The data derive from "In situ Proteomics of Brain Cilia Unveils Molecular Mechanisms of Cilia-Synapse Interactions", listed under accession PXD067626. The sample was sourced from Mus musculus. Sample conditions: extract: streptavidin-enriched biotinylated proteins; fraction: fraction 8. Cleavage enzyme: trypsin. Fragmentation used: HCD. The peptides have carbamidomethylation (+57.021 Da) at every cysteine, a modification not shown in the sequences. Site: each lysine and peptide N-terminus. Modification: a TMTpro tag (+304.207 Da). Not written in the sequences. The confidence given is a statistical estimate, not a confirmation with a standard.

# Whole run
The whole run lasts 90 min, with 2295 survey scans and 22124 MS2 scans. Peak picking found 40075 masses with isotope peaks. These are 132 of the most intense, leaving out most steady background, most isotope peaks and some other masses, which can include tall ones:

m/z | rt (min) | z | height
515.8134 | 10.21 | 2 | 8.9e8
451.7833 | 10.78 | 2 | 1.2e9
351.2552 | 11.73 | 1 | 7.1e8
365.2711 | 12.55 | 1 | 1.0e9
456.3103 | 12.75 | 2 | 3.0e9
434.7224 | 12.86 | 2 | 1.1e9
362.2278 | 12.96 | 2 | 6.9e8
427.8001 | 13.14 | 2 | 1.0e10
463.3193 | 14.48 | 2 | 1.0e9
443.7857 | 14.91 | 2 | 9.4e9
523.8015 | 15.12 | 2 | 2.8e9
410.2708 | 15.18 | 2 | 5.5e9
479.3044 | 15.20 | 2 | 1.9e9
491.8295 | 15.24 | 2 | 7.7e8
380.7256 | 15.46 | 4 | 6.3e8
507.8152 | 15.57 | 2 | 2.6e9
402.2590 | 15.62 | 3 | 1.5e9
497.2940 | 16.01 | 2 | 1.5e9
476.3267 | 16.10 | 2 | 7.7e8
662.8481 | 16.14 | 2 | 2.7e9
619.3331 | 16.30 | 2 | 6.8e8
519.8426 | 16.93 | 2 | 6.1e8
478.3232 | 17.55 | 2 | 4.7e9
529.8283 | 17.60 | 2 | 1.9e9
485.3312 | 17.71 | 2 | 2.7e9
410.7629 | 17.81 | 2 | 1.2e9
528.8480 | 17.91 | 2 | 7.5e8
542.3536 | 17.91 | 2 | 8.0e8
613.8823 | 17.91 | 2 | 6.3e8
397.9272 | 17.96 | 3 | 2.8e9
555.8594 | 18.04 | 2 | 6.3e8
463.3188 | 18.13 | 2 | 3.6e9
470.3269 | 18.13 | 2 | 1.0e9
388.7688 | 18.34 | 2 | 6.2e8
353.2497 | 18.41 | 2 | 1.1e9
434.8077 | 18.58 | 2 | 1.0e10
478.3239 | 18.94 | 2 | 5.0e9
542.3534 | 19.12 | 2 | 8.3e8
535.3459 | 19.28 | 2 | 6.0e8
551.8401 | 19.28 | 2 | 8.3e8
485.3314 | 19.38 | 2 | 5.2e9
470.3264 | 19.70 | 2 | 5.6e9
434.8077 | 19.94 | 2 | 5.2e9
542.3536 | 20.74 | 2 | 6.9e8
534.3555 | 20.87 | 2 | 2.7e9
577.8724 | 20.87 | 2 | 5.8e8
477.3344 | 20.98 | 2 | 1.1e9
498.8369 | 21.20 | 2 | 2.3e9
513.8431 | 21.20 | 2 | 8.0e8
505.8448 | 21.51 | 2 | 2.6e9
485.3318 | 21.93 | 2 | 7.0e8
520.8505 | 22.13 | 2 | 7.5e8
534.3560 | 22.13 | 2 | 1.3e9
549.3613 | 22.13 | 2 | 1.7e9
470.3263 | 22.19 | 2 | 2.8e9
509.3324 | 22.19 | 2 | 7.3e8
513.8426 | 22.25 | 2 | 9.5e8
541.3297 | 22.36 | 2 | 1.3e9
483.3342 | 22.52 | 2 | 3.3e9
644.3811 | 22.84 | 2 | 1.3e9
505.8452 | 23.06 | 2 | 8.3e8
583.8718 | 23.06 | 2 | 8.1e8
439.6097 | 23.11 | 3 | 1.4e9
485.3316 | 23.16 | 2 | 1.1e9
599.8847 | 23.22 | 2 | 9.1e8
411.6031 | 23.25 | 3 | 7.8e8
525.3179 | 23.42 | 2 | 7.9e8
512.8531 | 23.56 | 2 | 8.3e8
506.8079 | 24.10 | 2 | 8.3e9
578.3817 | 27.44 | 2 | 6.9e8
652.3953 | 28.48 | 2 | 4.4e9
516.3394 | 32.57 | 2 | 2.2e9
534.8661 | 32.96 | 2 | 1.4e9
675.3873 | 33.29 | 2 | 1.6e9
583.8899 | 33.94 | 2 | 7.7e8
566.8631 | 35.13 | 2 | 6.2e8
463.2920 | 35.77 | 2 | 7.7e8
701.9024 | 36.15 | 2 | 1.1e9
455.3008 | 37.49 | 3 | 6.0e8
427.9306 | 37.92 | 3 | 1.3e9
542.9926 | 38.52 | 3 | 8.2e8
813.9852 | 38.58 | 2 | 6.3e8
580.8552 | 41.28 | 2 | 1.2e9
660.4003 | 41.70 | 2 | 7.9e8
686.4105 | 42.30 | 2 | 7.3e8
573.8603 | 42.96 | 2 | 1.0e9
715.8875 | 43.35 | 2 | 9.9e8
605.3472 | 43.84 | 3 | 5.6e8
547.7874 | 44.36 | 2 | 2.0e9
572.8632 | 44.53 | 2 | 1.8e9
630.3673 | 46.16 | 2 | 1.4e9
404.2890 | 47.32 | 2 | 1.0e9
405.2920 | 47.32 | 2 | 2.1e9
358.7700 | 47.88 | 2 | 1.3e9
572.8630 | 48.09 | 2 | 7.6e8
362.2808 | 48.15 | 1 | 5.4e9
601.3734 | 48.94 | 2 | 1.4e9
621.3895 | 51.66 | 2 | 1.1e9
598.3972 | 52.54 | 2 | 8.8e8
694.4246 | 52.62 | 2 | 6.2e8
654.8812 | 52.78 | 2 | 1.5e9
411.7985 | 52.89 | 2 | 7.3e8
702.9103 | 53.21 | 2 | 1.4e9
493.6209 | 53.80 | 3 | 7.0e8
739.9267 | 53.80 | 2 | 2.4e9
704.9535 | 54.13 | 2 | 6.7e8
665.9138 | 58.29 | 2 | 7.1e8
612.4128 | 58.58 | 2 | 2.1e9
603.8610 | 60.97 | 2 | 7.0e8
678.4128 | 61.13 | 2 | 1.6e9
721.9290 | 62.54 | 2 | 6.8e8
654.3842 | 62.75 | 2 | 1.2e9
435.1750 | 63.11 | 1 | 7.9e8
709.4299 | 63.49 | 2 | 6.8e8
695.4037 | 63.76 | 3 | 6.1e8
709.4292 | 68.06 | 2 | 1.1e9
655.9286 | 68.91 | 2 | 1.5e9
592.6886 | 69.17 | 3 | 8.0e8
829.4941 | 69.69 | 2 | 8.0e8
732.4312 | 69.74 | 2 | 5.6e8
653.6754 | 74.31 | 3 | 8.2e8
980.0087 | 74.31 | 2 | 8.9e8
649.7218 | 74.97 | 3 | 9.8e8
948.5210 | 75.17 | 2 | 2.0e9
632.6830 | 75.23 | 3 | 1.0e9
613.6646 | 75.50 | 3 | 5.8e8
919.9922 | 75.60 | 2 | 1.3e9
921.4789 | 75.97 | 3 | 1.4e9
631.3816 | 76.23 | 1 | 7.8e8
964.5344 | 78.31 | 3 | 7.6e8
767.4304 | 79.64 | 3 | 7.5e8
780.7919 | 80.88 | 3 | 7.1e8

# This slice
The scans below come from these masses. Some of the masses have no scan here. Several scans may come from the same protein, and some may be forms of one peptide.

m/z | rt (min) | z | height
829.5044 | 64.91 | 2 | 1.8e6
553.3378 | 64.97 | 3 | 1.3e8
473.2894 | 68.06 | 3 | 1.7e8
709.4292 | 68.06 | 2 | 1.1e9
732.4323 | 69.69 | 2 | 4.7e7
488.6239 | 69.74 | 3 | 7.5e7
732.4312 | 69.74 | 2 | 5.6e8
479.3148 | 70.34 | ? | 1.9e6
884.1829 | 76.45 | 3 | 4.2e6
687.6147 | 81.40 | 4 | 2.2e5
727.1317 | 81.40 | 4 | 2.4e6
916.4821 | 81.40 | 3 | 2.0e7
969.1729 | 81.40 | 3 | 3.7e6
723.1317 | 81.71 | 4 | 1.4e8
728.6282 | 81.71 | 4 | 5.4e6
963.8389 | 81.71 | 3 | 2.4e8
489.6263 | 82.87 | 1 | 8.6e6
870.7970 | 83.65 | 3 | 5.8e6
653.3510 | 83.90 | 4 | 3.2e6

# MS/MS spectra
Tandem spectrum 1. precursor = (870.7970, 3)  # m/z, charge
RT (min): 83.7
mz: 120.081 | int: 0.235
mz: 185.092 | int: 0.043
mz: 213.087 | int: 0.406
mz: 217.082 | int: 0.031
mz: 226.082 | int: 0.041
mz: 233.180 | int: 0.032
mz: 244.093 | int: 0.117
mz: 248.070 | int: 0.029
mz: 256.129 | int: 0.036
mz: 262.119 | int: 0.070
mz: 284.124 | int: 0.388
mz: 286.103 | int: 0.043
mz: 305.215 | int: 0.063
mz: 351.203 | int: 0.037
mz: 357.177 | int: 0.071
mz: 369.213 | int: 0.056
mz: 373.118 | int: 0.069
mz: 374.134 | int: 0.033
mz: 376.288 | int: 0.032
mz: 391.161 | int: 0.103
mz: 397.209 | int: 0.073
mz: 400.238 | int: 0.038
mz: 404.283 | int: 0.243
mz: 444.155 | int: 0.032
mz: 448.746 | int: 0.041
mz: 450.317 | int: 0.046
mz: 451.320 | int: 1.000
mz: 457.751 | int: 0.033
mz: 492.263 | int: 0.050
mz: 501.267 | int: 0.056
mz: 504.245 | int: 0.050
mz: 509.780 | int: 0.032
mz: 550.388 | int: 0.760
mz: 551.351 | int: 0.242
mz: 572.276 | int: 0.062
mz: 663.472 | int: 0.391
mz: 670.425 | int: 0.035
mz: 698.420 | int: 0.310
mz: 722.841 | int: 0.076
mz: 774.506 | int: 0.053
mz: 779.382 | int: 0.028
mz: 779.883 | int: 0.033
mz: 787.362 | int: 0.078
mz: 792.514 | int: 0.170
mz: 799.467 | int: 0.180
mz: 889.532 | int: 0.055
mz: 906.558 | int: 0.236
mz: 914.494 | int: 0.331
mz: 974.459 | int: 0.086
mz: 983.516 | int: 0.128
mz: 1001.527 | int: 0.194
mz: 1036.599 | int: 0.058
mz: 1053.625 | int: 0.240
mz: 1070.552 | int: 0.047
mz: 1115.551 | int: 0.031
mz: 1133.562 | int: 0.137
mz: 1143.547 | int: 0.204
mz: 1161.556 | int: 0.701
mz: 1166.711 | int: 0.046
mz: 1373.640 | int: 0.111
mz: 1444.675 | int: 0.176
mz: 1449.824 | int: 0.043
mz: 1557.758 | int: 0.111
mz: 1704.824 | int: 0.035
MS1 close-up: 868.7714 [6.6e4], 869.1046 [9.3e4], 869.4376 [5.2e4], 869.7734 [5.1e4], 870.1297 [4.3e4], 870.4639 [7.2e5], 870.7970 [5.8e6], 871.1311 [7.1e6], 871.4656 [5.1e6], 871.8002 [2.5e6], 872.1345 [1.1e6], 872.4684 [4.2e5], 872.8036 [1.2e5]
Fragment matches:
| m/z | ion |
|---|---|
| 451.320 | y1 |
| 550.388 | y2 |
| 663.472 | y3 |
| 792.514 | y4 |
| 906.558 | y5 |
| 1053.625 | y6 |
| 1166.711 | y7 |
| 1449.824 | y10 |
| 404.283 | b1 |
| 551.351 | b2 |
| 698.420 | b3 |
| 799.467 | b4 |
| 914.494 | b5 |
| 1001.527 | b6 |
| 1161.556 | b7 |
| 1373.640 | b9 |
| 1444.675 | b10 |
| 1557.758 | b11 |
| 1704.824 | b12 |
| 774.506 | y4-H2O |
| 889.532 | y5-NH3 |
| 1036.599 | y6-NH3 |
| 983.516 | b6-H2O |
| 1143.547 | b7-H2O |
| 376.288 | a1 |
| 670.425 | a3 |
| 1133.562 | a7 |
| 185.092 | int PD-CO |
| 213.087 | int PD |
| 217.082 | int TD |
| 226.082 | int NE-H2O |
| 244.093 | int NE |
| 248.070 | int SC |
| 262.119 | int FN |
| 284.124 | int PDA |
| 357.177 | int NEL |
| 373.118 | int CPD |
| 391.161 | int FNE |
| 397.209 | int PDAL |
| 444.155 | int CPDA |
| 504.245 | int LFNE |
| 120.081 | imm(F) |
| 305.215 | cleaved tag |
Top hit: VFFTDSCPDALFNELVK, 99%
From: Syntaxin-binding protein 1 (Stxbp1, O08599)

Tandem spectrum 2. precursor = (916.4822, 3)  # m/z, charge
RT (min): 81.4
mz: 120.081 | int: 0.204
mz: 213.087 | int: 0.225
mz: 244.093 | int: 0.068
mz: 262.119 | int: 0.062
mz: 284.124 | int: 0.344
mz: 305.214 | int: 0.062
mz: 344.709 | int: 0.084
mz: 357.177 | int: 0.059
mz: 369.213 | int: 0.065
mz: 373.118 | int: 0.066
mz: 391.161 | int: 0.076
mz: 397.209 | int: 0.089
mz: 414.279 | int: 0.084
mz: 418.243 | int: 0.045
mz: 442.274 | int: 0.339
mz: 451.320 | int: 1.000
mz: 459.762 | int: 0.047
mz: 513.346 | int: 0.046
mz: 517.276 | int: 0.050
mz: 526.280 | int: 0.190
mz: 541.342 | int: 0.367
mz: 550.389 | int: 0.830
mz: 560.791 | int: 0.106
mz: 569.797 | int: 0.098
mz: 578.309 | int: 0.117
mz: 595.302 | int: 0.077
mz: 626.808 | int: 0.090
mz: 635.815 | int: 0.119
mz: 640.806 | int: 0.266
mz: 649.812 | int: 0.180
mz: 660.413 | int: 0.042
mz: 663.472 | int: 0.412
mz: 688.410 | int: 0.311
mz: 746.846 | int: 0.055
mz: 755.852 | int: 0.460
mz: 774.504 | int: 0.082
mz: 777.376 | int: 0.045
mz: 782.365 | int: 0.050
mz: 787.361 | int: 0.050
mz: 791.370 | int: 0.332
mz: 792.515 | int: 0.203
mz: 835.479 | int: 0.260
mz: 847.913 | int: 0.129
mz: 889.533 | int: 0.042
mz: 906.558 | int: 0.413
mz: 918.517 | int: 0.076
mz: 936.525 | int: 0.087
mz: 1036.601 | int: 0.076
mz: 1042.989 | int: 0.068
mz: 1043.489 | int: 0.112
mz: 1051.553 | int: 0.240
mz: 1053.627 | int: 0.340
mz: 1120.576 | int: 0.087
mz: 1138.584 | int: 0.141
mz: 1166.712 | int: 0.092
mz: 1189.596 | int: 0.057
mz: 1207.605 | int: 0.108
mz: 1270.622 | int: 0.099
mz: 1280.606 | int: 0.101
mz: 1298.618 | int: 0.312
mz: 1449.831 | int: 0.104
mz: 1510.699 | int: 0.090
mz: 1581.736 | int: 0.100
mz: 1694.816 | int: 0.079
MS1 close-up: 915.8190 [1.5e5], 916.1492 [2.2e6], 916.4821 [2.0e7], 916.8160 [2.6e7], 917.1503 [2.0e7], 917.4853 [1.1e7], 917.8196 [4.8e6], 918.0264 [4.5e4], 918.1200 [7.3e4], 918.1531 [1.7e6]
Compared with scan 1, this peptide measures about 137.06 Da heavier. Shared peaks include scan 1's y1, y2, y3, y4, y5, y6, y7 and y10. Moved by the same mass: that scan's b1 to 541.342 (b2 here), b2 to 688.410 (b3 here), b3 to 835.479 (b4 here), b4 to 936.525 (b5 here), b5 to 1051.553 (b6 here).
Fragment matches:
| m/z | ion |
|---|---|
| 451.320 | y1 |
| 550.389 | y2 |
| 663.472 | y3 |
| 792.515 | y4 |
| 906.558 | y5 |
| 1053.627 | y6 |
| 1166.712 | y7 |
| 1449.831 | y10 |
| 442.274 | b1 |
| 541.342 | b2 |
| 688.410 | b3 |
| 344.709 | b3++ |
| 835.479 | b4 |
| 418.243 | b4++ |
| 936.525 | b5 |
| 1051.553 | b6 |
| 526.280 | b6++ |
| 1138.584 | b7 |
| 569.797 | b7++ |
| 1298.618 | b8 |
| 649.812 | b8++ |
| 1510.699 | b10 |
| 755.852 | b10++ |
| 1581.736 | b11 |
| 791.370 | b11++ |
| 1694.816 | b12 |
| 847.913 | b12++ |
| 1042.989 | b15++ |
| 774.504 | y4-H2O |
| 889.533 | y5-NH3 |
| 1036.601 | y6-NH3 |
| 918.517 | b5-H2O |
| 459.762 | b5-H2O++ |
| 517.276 | b6-H2O++ |
| 1120.576 | b7-H2O |
| 560.791 | b7-H2O++ |
| 1280.606 | b8-H2O |
| 640.806 | b8-H2O++ |
| 746.846 | b10-H2O++ |
| 782.365 | b11-H2O++ |
| 414.279 | a1 |
| 513.346 | a2 |
| 660.413 | a3 |
| 1270.622 | a8 |
| 213.087 | int PD |
| 244.093 | int NE |
| 262.119 | int FN |
| 284.124 | int PDA |
| 357.177 | int NEL |
| 373.118 | int CPD |
| 391.161 | int FNE |
| 397.209 | int PDAL |
| 120.081 | imm(F) |
| 305.214 | cleaved tag |
| 1043.489 | b15++ isotope |
Top hit: HVFFTDSCPDALFNELVK, 99%
From: Syntaxin-binding protein 1 (Stxbp1, O08599)

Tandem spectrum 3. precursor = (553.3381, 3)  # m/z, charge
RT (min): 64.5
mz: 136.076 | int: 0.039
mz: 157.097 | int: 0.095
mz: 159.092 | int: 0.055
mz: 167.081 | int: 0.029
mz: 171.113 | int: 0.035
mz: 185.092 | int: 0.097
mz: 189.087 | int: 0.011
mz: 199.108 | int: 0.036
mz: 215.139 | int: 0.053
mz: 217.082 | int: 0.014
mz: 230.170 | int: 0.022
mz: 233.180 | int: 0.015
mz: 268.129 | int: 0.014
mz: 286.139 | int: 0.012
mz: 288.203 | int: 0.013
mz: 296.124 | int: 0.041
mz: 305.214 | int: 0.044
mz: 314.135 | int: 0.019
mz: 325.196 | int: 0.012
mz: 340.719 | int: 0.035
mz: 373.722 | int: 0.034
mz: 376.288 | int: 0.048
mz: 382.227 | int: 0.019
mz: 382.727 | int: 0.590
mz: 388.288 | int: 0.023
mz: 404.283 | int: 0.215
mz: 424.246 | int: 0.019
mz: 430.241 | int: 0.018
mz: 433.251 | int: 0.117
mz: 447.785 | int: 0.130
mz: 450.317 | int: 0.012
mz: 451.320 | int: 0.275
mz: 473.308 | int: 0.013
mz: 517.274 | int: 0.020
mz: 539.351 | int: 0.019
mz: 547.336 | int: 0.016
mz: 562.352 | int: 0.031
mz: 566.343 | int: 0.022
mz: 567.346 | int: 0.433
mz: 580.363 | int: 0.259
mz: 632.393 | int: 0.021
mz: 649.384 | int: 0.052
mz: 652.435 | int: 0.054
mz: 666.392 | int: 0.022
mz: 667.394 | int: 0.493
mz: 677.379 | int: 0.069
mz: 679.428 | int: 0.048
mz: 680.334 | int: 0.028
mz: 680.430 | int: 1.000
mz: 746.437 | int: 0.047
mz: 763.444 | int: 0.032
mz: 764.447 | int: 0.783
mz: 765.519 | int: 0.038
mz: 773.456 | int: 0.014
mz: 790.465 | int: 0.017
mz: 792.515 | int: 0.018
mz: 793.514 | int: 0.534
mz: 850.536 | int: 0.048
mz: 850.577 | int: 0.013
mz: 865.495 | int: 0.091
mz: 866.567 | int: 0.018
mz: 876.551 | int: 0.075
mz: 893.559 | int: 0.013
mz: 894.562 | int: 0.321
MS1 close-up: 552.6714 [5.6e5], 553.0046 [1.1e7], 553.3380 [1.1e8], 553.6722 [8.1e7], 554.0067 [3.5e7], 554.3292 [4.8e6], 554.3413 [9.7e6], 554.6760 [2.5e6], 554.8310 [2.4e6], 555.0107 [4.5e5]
Fragment matches:
| m/z | ion |
|---|---|
| 451.320 | y1 |
| 580.363 | y2 |
| 667.394 | y3 |
| 764.447 | y4 |
| 382.727 | y4++ |
| 865.495 | y5 |
| 433.251 | y5++ |
| 404.283 | b1 |
| 567.346 | b2 |
| 680.430 | b3 |
| 793.514 | b4 |
| 894.562 | b5 |
| 562.352 | y2-H2O |
| 649.384 | y3-H2O |
| 325.196 | y3-H2O++ |
| 746.437 | y4-H2O |
| 373.722 | y4-H2O++ |
| 424.246 | y5-H2O++ |
| 876.551 | b5-H2O |
| 376.288 | a1 |
| 539.351 | a2 |
| 652.435 | a3 |
| 765.519 | a4 |
| 866.567 | a5 |
| 547.336 | p-H2O+++ |
| 157.097 | int PS-CO |
| 167.081 | int PS-H2O |
| 171.113 | int TP-CO |
| 185.092 | int PS |
| 189.087 | int SE-CO |
| 199.108 | int TP |
| 215.139 | int IT |
| 217.082 | int SE |
| 268.129 | int TPS-H2O |
| 286.139 | int TPS |
| 296.124 | int PSE-H2O |
| 314.135 | int PSE |
| 136.076 | imm(Y) |
| 305.214 | cleaved tag |
Top hit: VYLITPSEK, 99%
From: Syntaxin-binding protein 1 (Stxbp1, O08599)

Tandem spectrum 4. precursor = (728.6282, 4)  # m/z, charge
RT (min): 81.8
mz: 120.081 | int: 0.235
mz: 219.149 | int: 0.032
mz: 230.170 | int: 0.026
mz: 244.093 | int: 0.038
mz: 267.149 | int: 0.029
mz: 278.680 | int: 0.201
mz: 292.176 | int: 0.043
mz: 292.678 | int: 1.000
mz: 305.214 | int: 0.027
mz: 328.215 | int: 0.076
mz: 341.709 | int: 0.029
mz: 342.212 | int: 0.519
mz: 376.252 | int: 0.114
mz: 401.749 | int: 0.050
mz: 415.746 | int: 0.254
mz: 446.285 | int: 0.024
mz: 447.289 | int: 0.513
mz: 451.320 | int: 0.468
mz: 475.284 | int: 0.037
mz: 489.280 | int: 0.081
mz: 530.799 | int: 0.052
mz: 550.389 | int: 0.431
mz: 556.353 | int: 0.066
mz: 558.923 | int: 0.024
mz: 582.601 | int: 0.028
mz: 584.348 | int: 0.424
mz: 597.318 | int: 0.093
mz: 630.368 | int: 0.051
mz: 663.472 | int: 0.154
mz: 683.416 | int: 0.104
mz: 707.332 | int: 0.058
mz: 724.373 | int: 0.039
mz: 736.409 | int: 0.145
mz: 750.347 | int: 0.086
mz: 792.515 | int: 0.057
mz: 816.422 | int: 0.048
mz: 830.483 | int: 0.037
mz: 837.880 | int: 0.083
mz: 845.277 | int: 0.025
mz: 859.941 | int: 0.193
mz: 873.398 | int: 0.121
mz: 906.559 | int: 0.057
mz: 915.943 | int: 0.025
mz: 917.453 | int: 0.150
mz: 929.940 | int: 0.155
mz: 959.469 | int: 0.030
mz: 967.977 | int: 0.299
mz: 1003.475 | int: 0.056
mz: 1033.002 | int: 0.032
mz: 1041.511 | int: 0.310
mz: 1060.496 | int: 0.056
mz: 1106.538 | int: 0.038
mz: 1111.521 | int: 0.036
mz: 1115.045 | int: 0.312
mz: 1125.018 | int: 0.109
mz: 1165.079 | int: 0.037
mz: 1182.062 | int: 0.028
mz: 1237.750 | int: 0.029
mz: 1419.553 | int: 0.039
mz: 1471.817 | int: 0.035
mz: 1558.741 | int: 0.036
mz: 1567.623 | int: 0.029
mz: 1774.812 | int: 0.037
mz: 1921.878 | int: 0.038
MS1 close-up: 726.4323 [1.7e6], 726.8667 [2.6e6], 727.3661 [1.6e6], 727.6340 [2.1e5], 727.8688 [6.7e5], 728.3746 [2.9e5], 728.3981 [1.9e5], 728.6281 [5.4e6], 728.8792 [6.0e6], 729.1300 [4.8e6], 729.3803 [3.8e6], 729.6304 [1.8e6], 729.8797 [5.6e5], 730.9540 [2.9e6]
Relative to scan 2, this peptide measures about 164.06 Da heavier. The peaks in common include scan 2's y1, y2, y3, y4 and y5. Shifted by that mass, divided by the ion's charge: scan 2's b10++ to 837.880 (b12++ here), b11++ to 873.398 (b13++ here), b12++ to 929.940 (b14++ here), b15++ to 1125.018 (b17++ here).
Fragment matches:
| m/z | ion |
|---|---|
| 451.320 | y1 |
| 550.389 | y2 |
| 663.472 | y3 |
| 792.515 | y4 |
| 906.559 | y5 |
| 1237.750 | y8 |
| 1471.817 | y10 |
| 736.409 | y10++ |
| 816.422 | y11++ |
| 859.941 | y12++ |
| 917.453 | y13++ |
| 967.977 | y14++ |
| 1041.511 | y15++ |
| 1115.045 | y16++ |
| 376.252 | b1 |
| 447.289 | b2 |
| 584.348 | b3 |
| 292.678 | b3++ |
| 683.416 | b4 |
| 342.212 | b4++ |
| 830.483 | b5 |
| 415.746 | b5++ |
| 489.280 | b6++ |
| 597.318 | b8++ |
| 837.880 | b12++ |
| 873.398 | b13++ |
| 929.940 | b14++ |
| 1003.475 | b15++ |
| 1060.496 | b16++ |
| 1125.018 | b17++ |
| 959.469 | y14-NH3++ |
| 1033.002 | y15-NH3++ |
| 1106.538 | y16-NH3++ |
| 530.799 | b7-H2O++ |
| 556.353 | a3 |
| 724.373 | p-NH3++++ |
| 244.093 | int NE |
| 120.081 | imm(F) |
| 305.214 | cleaved tag |
Top hit: AAHVFFTDSCPDALFNELVK + a sodium ion in place of a proton (+21.982 Da) (site open), 90%
From: Syntaxin-binding protein 1 (Stxbp1, O08599)

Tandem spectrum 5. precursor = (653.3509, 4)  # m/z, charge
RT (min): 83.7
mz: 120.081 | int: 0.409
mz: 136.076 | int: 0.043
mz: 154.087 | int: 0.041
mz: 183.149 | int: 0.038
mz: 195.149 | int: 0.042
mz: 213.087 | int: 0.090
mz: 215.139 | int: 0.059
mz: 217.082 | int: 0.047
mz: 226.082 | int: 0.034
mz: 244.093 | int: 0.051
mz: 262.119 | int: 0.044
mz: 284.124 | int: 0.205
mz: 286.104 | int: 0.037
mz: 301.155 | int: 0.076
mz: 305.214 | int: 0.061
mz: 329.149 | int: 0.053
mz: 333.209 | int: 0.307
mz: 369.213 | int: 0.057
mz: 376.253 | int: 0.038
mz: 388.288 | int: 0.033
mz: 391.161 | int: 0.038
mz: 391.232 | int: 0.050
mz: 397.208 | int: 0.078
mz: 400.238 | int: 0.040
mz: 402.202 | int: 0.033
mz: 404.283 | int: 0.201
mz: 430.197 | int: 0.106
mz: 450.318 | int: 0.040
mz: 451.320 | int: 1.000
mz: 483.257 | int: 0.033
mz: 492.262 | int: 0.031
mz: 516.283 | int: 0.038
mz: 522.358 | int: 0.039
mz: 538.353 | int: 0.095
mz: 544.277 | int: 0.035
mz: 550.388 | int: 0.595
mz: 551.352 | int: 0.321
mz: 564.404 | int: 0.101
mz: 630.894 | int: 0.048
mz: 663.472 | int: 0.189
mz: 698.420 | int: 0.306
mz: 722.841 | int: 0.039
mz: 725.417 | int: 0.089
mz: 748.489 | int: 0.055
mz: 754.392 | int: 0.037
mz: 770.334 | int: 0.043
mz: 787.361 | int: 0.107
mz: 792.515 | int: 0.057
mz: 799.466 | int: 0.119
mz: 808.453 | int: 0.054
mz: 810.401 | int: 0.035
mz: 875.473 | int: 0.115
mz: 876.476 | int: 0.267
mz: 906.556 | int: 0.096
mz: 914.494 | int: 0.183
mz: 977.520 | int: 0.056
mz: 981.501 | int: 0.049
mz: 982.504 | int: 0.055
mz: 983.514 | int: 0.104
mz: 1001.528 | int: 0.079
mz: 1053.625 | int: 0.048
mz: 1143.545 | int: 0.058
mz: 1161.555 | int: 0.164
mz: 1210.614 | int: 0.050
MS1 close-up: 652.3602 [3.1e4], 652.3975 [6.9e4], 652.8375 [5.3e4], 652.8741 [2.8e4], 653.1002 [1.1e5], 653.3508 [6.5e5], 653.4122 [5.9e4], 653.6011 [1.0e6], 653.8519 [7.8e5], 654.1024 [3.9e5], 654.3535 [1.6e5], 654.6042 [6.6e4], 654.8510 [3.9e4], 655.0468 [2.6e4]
Same neutral mass as scan 1, in a different charge state and at about the same time. Recurring here: that scan's b6, b7, y1, y2, y3, y4, y5 and y6.
Fragment matches:
| m/z | ion |
|---|---|
| 451.320 | y1 |
| 550.388 | y2 |
| 663.472 | y3 |
| 792.515 | y4 |
| 906.556 | y5 |
| 1053.625 | y6 |
| 725.417 | y10++ |
| 404.283 | b1 |
| 551.352 | b2 |
| 698.420 | b3 |
| 799.466 | b4 |
| 914.494 | b5 |
| 1001.528 | b6 |
| 1161.555 | b7 |
| 983.514 | b6-H2O |
| 1143.545 | b7-H2O |
| 213.087 | int PD |
| 217.082 | int TD |
| 226.082 | int NE-H2O |
| 244.093 | int NE |
| 262.119 | int FN |
| 284.124 | int PDA |
| 391.161 | int FNE |
| 397.208 | int PDAL |
| 544.277 | int PDALF |
| 120.081 | imm(F) |
| 305.214 | cleaved tag |
Top hit: VFFTDSCPDALFNELVK, 99%
From: Syntaxin-binding protein 1 (Stxbp1, O08599)

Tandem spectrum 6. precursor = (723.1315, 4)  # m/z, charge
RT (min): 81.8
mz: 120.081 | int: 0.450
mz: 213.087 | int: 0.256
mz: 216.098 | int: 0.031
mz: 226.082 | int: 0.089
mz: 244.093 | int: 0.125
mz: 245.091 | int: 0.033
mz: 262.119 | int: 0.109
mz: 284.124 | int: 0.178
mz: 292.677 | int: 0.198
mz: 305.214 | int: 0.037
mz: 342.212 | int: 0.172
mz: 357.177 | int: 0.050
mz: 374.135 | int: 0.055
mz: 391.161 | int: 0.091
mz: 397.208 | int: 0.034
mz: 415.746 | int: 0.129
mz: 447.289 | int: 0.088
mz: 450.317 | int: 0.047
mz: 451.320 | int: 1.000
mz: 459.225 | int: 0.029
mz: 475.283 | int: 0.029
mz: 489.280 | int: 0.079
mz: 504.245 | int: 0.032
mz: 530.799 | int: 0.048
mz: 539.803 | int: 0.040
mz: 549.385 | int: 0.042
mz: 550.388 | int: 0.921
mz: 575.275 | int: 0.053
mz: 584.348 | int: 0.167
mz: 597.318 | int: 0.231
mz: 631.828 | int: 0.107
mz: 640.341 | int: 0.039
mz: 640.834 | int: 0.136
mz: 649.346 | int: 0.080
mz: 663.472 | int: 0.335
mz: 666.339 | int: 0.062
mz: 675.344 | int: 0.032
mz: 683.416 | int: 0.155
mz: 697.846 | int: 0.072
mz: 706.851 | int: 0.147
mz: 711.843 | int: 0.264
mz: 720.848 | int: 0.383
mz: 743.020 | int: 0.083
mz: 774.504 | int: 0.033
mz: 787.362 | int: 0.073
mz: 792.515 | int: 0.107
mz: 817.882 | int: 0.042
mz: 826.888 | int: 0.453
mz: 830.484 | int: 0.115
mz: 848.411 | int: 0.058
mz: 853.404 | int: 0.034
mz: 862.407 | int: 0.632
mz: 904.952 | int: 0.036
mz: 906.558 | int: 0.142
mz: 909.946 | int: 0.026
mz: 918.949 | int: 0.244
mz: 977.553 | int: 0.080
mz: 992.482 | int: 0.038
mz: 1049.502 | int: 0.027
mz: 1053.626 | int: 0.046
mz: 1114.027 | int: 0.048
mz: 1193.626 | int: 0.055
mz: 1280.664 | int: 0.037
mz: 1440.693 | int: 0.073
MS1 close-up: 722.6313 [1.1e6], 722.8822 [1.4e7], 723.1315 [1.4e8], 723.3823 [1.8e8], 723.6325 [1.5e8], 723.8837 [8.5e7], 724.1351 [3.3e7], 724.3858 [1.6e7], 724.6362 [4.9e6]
Against scan 4, the neutral mass is about 21.99 Da lighter. Recurring here: scan 4's b5++, b6++, b8++, y1, y2, y3, y4 and y5. Moved by the same mass, divided by the ion's charge: that scan's b12++ to 826.888, b13++ to 862.407, b14++ to 918.949, b15++ to 992.482, b16++ to 1049.502.
Fragment matches:
| m/z | ion |
|---|---|
| 451.320 | y1 |
| 550.388 | y2 |
| 663.472 | y3 |
| 792.515 | y4 |
| 906.558 | y5 |
| 1053.626 | y6 |
| 447.289 | b2 |
| 584.348 | b3 |
| 292.677 | b3++ |
| 683.416 | b4 |
| 342.212 | b4++ |
| 830.484 | b5 |
| 415.746 | b5++ |
| 977.553 | b6 |
| 489.280 | b6++ |
| 539.803 | b7++ |
| 1193.626 | b8 |
| 597.318 | b8++ |
| 1280.664 | b9 |
| 640.834 | b9++ |
| 1440.693 | b10 |
| 720.848 | b10++ |
| 826.888 | b12++ |
| 862.407 | b13++ |
| 918.949 | b14++ |
| 992.482 | b15++ |
| 1049.502 | b16++ |
| 1114.027 | b17++ |
| 774.504 | y4-H2O |
| 530.799 | b7-H2O++ |
| 631.828 | b9-H2O++ |
| 711.843 | b10-H2O++ |
| 817.882 | b12-H2O++ |
| 853.404 | b13-H2O++ |
| 909.946 | b14-H2O++ |
| 213.087 | int PD |
| 216.098 | int NE-CO |
| 226.082 | int NE-H2O |
| 244.093 | int NE |
| 262.119 | int FN |
| 284.124 | int PDA |
| 357.177 | int NEL |
| 391.161 | int FNE |
| 397.208 | int PDAL |
| 504.245 | int LFNE |
| 120.081 | imm(F) |
| 305.214 | cleaved tag |
Top hit: AAHVFFTDSCPDALFNELVK, 99%
From: Syntaxin-binding protein 1 (Stxbp1, O08599)

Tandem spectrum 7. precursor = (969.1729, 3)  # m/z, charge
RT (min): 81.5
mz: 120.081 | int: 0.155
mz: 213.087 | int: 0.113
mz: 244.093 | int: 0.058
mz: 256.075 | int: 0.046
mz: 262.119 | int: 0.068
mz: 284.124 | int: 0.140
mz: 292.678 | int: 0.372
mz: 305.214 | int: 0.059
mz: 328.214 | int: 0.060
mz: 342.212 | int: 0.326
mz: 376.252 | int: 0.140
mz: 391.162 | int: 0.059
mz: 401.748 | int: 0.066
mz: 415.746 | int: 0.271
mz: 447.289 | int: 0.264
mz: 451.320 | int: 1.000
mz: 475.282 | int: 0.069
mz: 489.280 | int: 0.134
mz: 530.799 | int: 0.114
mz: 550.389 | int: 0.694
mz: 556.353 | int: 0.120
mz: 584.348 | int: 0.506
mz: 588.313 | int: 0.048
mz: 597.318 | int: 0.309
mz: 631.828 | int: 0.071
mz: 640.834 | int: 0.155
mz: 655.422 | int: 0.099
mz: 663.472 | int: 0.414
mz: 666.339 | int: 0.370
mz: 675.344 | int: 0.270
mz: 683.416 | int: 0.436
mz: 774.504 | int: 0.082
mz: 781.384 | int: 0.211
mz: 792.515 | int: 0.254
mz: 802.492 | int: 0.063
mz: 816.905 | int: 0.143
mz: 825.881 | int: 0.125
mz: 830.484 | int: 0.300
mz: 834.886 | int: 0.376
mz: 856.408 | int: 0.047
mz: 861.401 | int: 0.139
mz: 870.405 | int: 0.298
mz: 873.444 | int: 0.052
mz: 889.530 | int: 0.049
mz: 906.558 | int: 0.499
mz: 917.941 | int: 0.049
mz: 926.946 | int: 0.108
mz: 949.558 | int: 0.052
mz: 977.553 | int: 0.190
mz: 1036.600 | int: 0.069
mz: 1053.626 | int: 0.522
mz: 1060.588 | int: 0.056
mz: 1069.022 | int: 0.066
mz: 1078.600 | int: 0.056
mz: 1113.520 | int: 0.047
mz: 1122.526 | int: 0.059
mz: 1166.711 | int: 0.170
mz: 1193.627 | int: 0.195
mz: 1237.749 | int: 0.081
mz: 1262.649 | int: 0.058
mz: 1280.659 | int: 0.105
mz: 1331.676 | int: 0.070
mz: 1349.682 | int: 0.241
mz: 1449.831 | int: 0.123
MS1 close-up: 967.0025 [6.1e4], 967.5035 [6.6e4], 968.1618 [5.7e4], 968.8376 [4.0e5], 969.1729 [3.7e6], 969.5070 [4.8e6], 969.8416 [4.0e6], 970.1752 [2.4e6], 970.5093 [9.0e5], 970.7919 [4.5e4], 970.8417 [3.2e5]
Relative to scan 6, the neutral mass is about 16.00 Da heavier. Shared peaks include that scan's b9, b9++, y1, y2, y3, y4, y5 and y6. Shifted by that mass, divided by the ion's charge: scan 6's b12++ to 834.886, b13++ to 870.405, b14++ to 926.946.
Fragment matches:
| m/z | ion |
|---|---|
| 451.320 | y1 |
| 550.389 | y2 |
| 663.472 | y3 |
| 792.515 | y4 |
| 906.558 | y5 |
| 1053.626 | y6 |
| 1166.711 | y7 |
| 1237.749 | y8 |
| 376.252 | b1 |
| 447.289 | b2 |
| 584.348 | b3 |
| 292.678 | b3++ |
| 683.416 | b4 |
| 342.212 | b4++ |
| 830.484 | b5 |
| 415.746 | b5++ |
| 977.553 | b6 |
| 489.280 | b6++ |
| 1078.600 | b7 |
| 1193.627 | b8 |
| 597.318 | b8++ |
| 1280.659 | b9 |
| 640.834 | b9++ |
| 834.886 | b12++ |
| 870.405 | b13++ |
| 926.946 | b14++ |
| 774.504 | y4-H2O |
| 889.530 | y5-NH3 |
| 1036.600 | y6-NH3 |
| 1060.588 | b7-H2O |
| 530.799 | b7-H2O++ |
| 588.313 | b8-H2O++ |
| 1262.649 | b9-H2O |
| 631.828 | b9-H2O++ |
| 825.881 | b12-H2O++ |
| 861.401 | b13-H2O++ |
| 917.941 | b14-H2O++ |
| 1113.520 | b17-NH3++ |
| 556.353 | a3 |
| 655.422 | a4 |
| 802.492 | a5 |
| 949.558 | a6 |
| 244.093 | int NE |
| 262.119 | int FN |
| 391.162 | int FNE |
| 120.081 | imm(F) |
| 305.214 | cleaved tag |
Top hit: AAHVFFTDSCP(+15.99)DALFNELVK, 75%
From: Syntaxin-binding protein 1 (Stxbp1, O08599), if the peptide is right

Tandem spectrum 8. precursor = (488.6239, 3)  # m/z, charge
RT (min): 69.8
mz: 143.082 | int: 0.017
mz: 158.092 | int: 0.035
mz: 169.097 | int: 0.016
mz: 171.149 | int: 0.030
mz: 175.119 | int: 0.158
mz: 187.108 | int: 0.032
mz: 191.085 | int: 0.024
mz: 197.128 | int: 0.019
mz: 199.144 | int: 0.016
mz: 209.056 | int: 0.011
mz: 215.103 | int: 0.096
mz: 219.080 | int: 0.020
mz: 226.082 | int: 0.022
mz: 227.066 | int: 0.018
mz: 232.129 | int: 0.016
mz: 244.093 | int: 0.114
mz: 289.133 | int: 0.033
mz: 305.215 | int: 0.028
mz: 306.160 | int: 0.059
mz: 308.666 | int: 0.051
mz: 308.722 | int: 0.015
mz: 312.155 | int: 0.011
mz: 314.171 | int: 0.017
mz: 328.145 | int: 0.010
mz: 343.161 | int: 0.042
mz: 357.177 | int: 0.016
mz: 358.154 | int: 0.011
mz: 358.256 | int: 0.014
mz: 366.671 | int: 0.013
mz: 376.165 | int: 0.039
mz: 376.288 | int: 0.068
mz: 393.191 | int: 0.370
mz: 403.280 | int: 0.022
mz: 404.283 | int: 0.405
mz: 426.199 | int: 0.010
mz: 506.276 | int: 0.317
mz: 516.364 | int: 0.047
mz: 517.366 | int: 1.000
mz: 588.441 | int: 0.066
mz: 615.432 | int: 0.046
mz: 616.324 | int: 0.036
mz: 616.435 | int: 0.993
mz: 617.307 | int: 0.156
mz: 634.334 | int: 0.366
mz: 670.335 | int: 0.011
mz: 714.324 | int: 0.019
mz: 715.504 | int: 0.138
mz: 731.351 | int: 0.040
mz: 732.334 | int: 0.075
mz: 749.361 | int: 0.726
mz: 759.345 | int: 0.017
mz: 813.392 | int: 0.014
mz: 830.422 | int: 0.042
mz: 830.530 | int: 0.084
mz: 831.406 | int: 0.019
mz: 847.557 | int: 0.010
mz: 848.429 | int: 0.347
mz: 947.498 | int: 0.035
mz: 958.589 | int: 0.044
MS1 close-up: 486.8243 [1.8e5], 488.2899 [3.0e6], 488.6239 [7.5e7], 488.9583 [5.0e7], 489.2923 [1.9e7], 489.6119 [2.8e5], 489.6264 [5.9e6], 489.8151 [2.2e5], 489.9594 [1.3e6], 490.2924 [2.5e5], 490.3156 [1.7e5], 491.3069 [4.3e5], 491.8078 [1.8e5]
Fragment matches:
| m/z | ion |
|---|---|
| 175.119 | y1 |
| 306.160 | y2 |
| 393.191 | y3 |
| 506.276 | y4 |
| 634.334 | y5 |
| 749.361 | y6 |
| 848.429 | y7 |
| 947.498 | y8 |
| 404.283 | b1 |
| 517.366 | b2 |
| 616.435 | b3 |
| 715.504 | b4 |
| 830.530 | b5 |
| 958.589 | b6 |
| 158.092 | y1-NH3 |
| 289.133 | y2-NH3 |
| 376.165 | y3-NH3 |
| 616.324 | y5-H2O |
| 617.307 | y5-NH3 |
| 308.666 | y5-H2O++ |
| 731.351 | y6-H2O |
| 732.334 | y6-NH3 |
| 366.671 | y6-NH3++ |
| 830.422 | y7-H2O |
| 831.406 | y7-NH3 |
| 376.288 | a1 |
| 588.441 | a3 |
| 171.149 | int VV-CO |
| 187.108 | int VD-CO |
| 191.085 | int SM-CO |
| 199.144 | int VV |
| 215.103 | int VD |
| 219.080 | int SM |
| 244.093 | int DQ |
| 314.171 | int VVD |
| 343.161 | int VDQ |
| 357.177 | int DQL |
| 305.215 | cleaved tag |
Top hit: VLVVDQLSMR, 99%
From: Syntaxin-binding protein 1 (Stxbp1, O08599)

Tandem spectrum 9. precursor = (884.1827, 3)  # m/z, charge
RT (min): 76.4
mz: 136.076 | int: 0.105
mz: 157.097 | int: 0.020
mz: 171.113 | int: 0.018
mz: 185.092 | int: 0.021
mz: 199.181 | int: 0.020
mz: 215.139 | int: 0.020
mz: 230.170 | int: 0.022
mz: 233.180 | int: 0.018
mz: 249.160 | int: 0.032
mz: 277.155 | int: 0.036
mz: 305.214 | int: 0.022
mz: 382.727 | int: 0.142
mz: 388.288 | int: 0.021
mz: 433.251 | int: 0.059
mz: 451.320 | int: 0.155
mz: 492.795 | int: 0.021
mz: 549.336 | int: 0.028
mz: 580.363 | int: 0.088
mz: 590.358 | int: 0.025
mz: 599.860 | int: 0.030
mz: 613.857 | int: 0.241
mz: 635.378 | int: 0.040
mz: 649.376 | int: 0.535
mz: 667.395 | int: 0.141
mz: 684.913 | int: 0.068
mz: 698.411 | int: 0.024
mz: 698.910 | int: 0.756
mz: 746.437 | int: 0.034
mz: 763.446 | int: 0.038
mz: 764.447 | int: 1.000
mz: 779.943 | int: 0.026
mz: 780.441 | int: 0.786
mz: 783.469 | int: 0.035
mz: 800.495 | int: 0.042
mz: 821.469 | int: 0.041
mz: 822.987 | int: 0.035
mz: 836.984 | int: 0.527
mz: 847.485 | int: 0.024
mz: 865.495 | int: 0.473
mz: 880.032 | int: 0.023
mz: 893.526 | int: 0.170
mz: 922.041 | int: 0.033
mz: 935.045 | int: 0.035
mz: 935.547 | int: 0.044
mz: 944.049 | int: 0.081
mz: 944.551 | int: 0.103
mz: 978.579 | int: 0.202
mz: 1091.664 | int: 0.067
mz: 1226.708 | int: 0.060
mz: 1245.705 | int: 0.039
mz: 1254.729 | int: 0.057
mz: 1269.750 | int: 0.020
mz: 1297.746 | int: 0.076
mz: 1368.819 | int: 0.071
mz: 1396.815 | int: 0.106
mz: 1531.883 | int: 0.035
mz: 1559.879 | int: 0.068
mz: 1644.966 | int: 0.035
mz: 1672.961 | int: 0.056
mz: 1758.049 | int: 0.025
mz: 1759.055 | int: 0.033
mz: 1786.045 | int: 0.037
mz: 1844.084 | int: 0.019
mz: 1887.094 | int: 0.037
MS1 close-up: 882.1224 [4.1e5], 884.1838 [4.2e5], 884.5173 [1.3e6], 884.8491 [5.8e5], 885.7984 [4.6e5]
Compared with scan 3, this peptide measures about 992.53 Da heavier. Recurring here: that scan's y1, y2, y3, y4, y4++, y5 and y5++. Shifted by that mass: that scan's b1 to 1396.815 (b10 here), b2 to 1559.879 (b11 here), b3 to 1672.961 (b12 here), b4 to 1786.045 (b13 here), b5 to 1887.094 (b14 here).
Fragment matches:
| m/z | ion |
|---|---|
| 451.320 | y1 |
| 580.363 | y2 |
| 667.395 | y3 |
| 764.447 | y4 |
| 382.727 | y4++ |
| 865.495 | y5 |
| 433.251 | y5++ |
| 978.579 | y6 |
| 1091.664 | y7 |
| 1254.729 | y8 |
| 590.358 | b2 |
| 800.495 | b4 |
| 492.795 | b6++ |
| 549.336 | b7++ |
| 1226.708 | b8 |
| 613.857 | b8++ |
| 1297.746 | b9 |
| 649.376 | b9++ |
| 1396.815 | b10 |
| 698.910 | b10++ |
| 1559.879 | b11 |
| 780.441 | b11++ |
| 1672.961 | b12 |
| 836.984 | b12++ |
| 1786.045 | b13 |
| 893.526 | b13++ |
| 1887.094 | b14 |
| 944.049 | b14++ |
| 746.437 | y4-H2O |
| 847.485 | y5-H2O |
| 783.469 | b4-NH3 |
| 935.045 | b14-H2O++ |
| 1269.750 | a9 |
| 1368.819 | a10 |
| 1531.883 | a11 |
| 1644.966 | a12 |
| 1758.049 | a13 |
| 157.097 | int PS-CO |
| 171.113 | int AV |
| 185.092 | int PS |
| 215.139 | int IT |
| 249.160 | int YL-CO |
| 277.155 | int YL |
| 136.076 | imm(Y) |
| 305.214 | cleaved tag |
| 935.547 | b14-H2O++ isotope |
| 944.551 | b14++ isotope |
| 1759.055 | a13 isotope |
Top hit: REPLPSLEAVYLITPSEK, 99%
From: Syntaxin-binding protein 1 (Stxbp1, O08599)

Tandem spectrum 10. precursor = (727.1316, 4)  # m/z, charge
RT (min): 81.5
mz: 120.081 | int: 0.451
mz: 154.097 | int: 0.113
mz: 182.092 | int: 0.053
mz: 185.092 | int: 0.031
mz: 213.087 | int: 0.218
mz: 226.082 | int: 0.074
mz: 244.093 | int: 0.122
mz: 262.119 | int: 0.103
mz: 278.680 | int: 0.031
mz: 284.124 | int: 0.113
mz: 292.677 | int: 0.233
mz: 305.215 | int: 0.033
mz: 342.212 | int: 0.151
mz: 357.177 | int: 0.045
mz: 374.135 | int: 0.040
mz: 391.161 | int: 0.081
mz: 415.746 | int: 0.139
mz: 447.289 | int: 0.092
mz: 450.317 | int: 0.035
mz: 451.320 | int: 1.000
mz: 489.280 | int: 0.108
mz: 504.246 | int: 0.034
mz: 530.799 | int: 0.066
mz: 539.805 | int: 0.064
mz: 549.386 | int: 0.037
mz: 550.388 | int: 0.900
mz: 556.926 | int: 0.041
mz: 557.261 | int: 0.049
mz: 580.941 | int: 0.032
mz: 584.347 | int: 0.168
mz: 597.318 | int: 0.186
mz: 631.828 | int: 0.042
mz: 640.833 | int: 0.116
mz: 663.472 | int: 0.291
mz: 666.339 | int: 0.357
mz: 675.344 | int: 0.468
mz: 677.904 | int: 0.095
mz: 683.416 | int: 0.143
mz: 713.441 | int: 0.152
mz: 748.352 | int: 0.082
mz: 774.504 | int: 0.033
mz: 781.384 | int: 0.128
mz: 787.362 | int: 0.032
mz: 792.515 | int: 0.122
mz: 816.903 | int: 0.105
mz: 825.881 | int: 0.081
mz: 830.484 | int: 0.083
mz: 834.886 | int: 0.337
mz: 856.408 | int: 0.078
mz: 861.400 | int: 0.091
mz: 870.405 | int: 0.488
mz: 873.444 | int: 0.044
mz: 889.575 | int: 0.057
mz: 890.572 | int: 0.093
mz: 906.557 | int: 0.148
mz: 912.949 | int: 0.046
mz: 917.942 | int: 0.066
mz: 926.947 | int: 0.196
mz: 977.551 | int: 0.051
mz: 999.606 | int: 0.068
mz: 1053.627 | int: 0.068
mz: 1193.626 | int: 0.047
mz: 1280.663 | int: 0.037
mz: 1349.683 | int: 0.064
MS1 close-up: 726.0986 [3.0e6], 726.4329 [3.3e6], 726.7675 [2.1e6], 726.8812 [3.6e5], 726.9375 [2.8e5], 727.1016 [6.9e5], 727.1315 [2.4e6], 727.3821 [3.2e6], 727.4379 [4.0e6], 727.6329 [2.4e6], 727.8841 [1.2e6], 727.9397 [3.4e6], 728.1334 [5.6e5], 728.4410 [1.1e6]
Relative to scan 6, this peptide measures about 16.00 Da heavier. Shared peaks include scan 6's b9, b9++, y1, y2, y3, y4, y5 and y6. Moved by the same mass, divided by the ion's charge: scan 6's b12++ to 834.886, b13++ to 870.405, b14++ to 926.947.
Fragment matches:
| m/z | ion |
|---|---|
| 451.320 | y1 |
| 550.388 | y2 |
| 663.472 | y3 |
| 792.515 | y4 |
| 906.557 | y5 |
| 1053.627 | y6 |
| 447.289 | b2 |
| 584.347 | b3 |
| 292.677 | b3++ |
| 683.416 | b4 |
| 342.212 | b4++ |
| 830.484 | b5 |
| 415.746 | b5++ |
| 977.551 | b6 |
| 489.280 | b6++ |
| 539.805 | b7++ |
| 1193.626 | b8 |
| 597.318 | b8++ |
| 1280.663 | b9 |
| 640.833 | b9++ |
| 834.886 | b12++ |
| 870.405 | b13++ |
| 926.947 | b14++ |
| 774.504 | y4-H2O |
| 530.799 | b7-H2O++ |
| 631.828 | b9-H2O++ |
| 825.881 | b12-H2O++ |
| 861.400 | b13-H2O++ |
| 917.942 | b14-H2O++ |
| 226.082 | int NE-H2O |
| 244.093 | int NE |
| 262.119 | int FN |
| 357.177 | int NEL |
| 391.161 | int FNE |
| 504.246 | int LFNE |
| 120.081 | imm(F) |
| 305.215 | cleaved tag |
Top hit: AAHVFFTDSCP(+15.99)DALFNELVK, 75%
From: Syntaxin-binding protein 1 (Stxbp1, O08599), if the peptide is right

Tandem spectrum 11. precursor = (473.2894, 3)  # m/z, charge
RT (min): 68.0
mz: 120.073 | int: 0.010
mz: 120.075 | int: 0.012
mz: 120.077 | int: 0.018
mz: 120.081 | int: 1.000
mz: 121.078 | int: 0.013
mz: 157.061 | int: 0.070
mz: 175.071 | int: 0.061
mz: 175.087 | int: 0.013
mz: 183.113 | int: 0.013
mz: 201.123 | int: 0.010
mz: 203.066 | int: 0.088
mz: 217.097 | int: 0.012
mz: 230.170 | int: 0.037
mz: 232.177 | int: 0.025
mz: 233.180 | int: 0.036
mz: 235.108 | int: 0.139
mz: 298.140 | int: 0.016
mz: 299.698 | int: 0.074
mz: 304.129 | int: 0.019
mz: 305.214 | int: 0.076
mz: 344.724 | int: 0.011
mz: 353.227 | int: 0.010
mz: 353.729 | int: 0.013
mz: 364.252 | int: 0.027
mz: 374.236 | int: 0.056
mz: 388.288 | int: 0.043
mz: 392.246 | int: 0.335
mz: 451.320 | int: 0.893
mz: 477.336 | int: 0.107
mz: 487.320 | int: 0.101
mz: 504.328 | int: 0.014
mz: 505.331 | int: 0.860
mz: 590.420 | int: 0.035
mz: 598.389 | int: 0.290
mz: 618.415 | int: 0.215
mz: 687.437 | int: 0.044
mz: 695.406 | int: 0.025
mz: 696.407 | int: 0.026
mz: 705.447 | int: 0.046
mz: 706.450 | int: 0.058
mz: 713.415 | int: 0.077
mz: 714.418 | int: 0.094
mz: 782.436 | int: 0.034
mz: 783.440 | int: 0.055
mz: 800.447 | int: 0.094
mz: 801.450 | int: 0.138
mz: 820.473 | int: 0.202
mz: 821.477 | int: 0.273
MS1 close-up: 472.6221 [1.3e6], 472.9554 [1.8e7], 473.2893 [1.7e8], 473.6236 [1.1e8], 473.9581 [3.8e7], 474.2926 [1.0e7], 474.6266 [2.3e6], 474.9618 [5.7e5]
Fragment matches:
| m/z | ion |
|---|---|
| 451.320 | y1 |
| 598.389 | y2 |
| 299.698 | y2++ |
| 713.415 | y3 |
| 800.447 | y4 |
| 392.246 | b1 |
| 505.331 | b2 |
| 618.415 | b3 |
| 705.447 | b4 |
| 820.473 | b5 |
| 695.406 | y3-H2O |
| 782.436 | y4-H2O |
| 487.320 | b2-H2O |
| 687.437 | b4-H2O |
| 364.252 | a1 |
| 477.336 | a2 |
| 590.420 | a3 |
| 175.071 | int SD-CO |
| 183.113 | int IS-H2O |
| 201.123 | int IS |
| 203.066 | int SD |
| 120.081 | imm(F) |
| 305.214 | cleaved tag |
Top hit: SLISDFK, 99%
From: Syntaxin-binding protein 1 (Stxbp1, O08599) (or a close relative)

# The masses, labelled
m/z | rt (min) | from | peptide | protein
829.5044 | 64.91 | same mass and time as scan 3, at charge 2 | VYLITPSEK | Stxbp1
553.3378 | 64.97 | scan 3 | VYLITPSEK | Stxbp1
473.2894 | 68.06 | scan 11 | SLISDFK | Stxbp1 (or a close relative)
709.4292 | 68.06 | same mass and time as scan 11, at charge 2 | SLISDFK | Stxbp1 (or a close relative)
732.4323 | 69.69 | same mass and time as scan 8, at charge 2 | VLVVDQLSMR | Stxbp1
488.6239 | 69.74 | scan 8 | VLVVDQLSMR | Stxbp1
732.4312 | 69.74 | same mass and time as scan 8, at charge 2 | VLVVDQLSMR | Stxbp1
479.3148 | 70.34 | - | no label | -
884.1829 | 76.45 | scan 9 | REPLPSLEAVYLITPSEK | Stxbp1
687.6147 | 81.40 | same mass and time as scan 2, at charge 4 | HVFFTDSCPDALFNELVK | Stxbp1
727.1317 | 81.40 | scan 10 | AAHVFFTDSCP(+15.99)DALFNELVK (uncertain) | Stxbp1, if the peptide is right
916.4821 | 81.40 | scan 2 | HVFFTDSCPDALFNELVK | Stxbp1
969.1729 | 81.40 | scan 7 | AAHVFFTDSCP(+15.99)DALFNELVK (uncertain) | Stxbp1, if the peptide is right
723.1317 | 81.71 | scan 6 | AAHVFFTDSCPDALFNELVK | Stxbp1
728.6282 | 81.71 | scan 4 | AAHVFFTDSCPDALFNELVK and a sodium ion in place of a proton (+21.982 Da), position not fixed by the fragments | Stxbp1
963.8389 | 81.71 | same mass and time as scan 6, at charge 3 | AAHVFFTDSCPDALFNELVK | Stxbp1
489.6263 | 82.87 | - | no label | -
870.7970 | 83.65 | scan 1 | VFFTDSCPDALFNELVK | Stxbp1
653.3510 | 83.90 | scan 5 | VFFTDSCPDALFNELVK | Stxbp1

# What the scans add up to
- Scans 1, 2, 3, 4, 5, 6, 8, 9 and 11: 7 peptides of Syntaxin-binding protein 1 (Stxbp1, O08599). These scans cover residues 30-39, 65-82, 86-92 and 101-120 of its 594 residues. 1 of the peptides could also come from a close relative. Scans 7 and 10 may belong here too.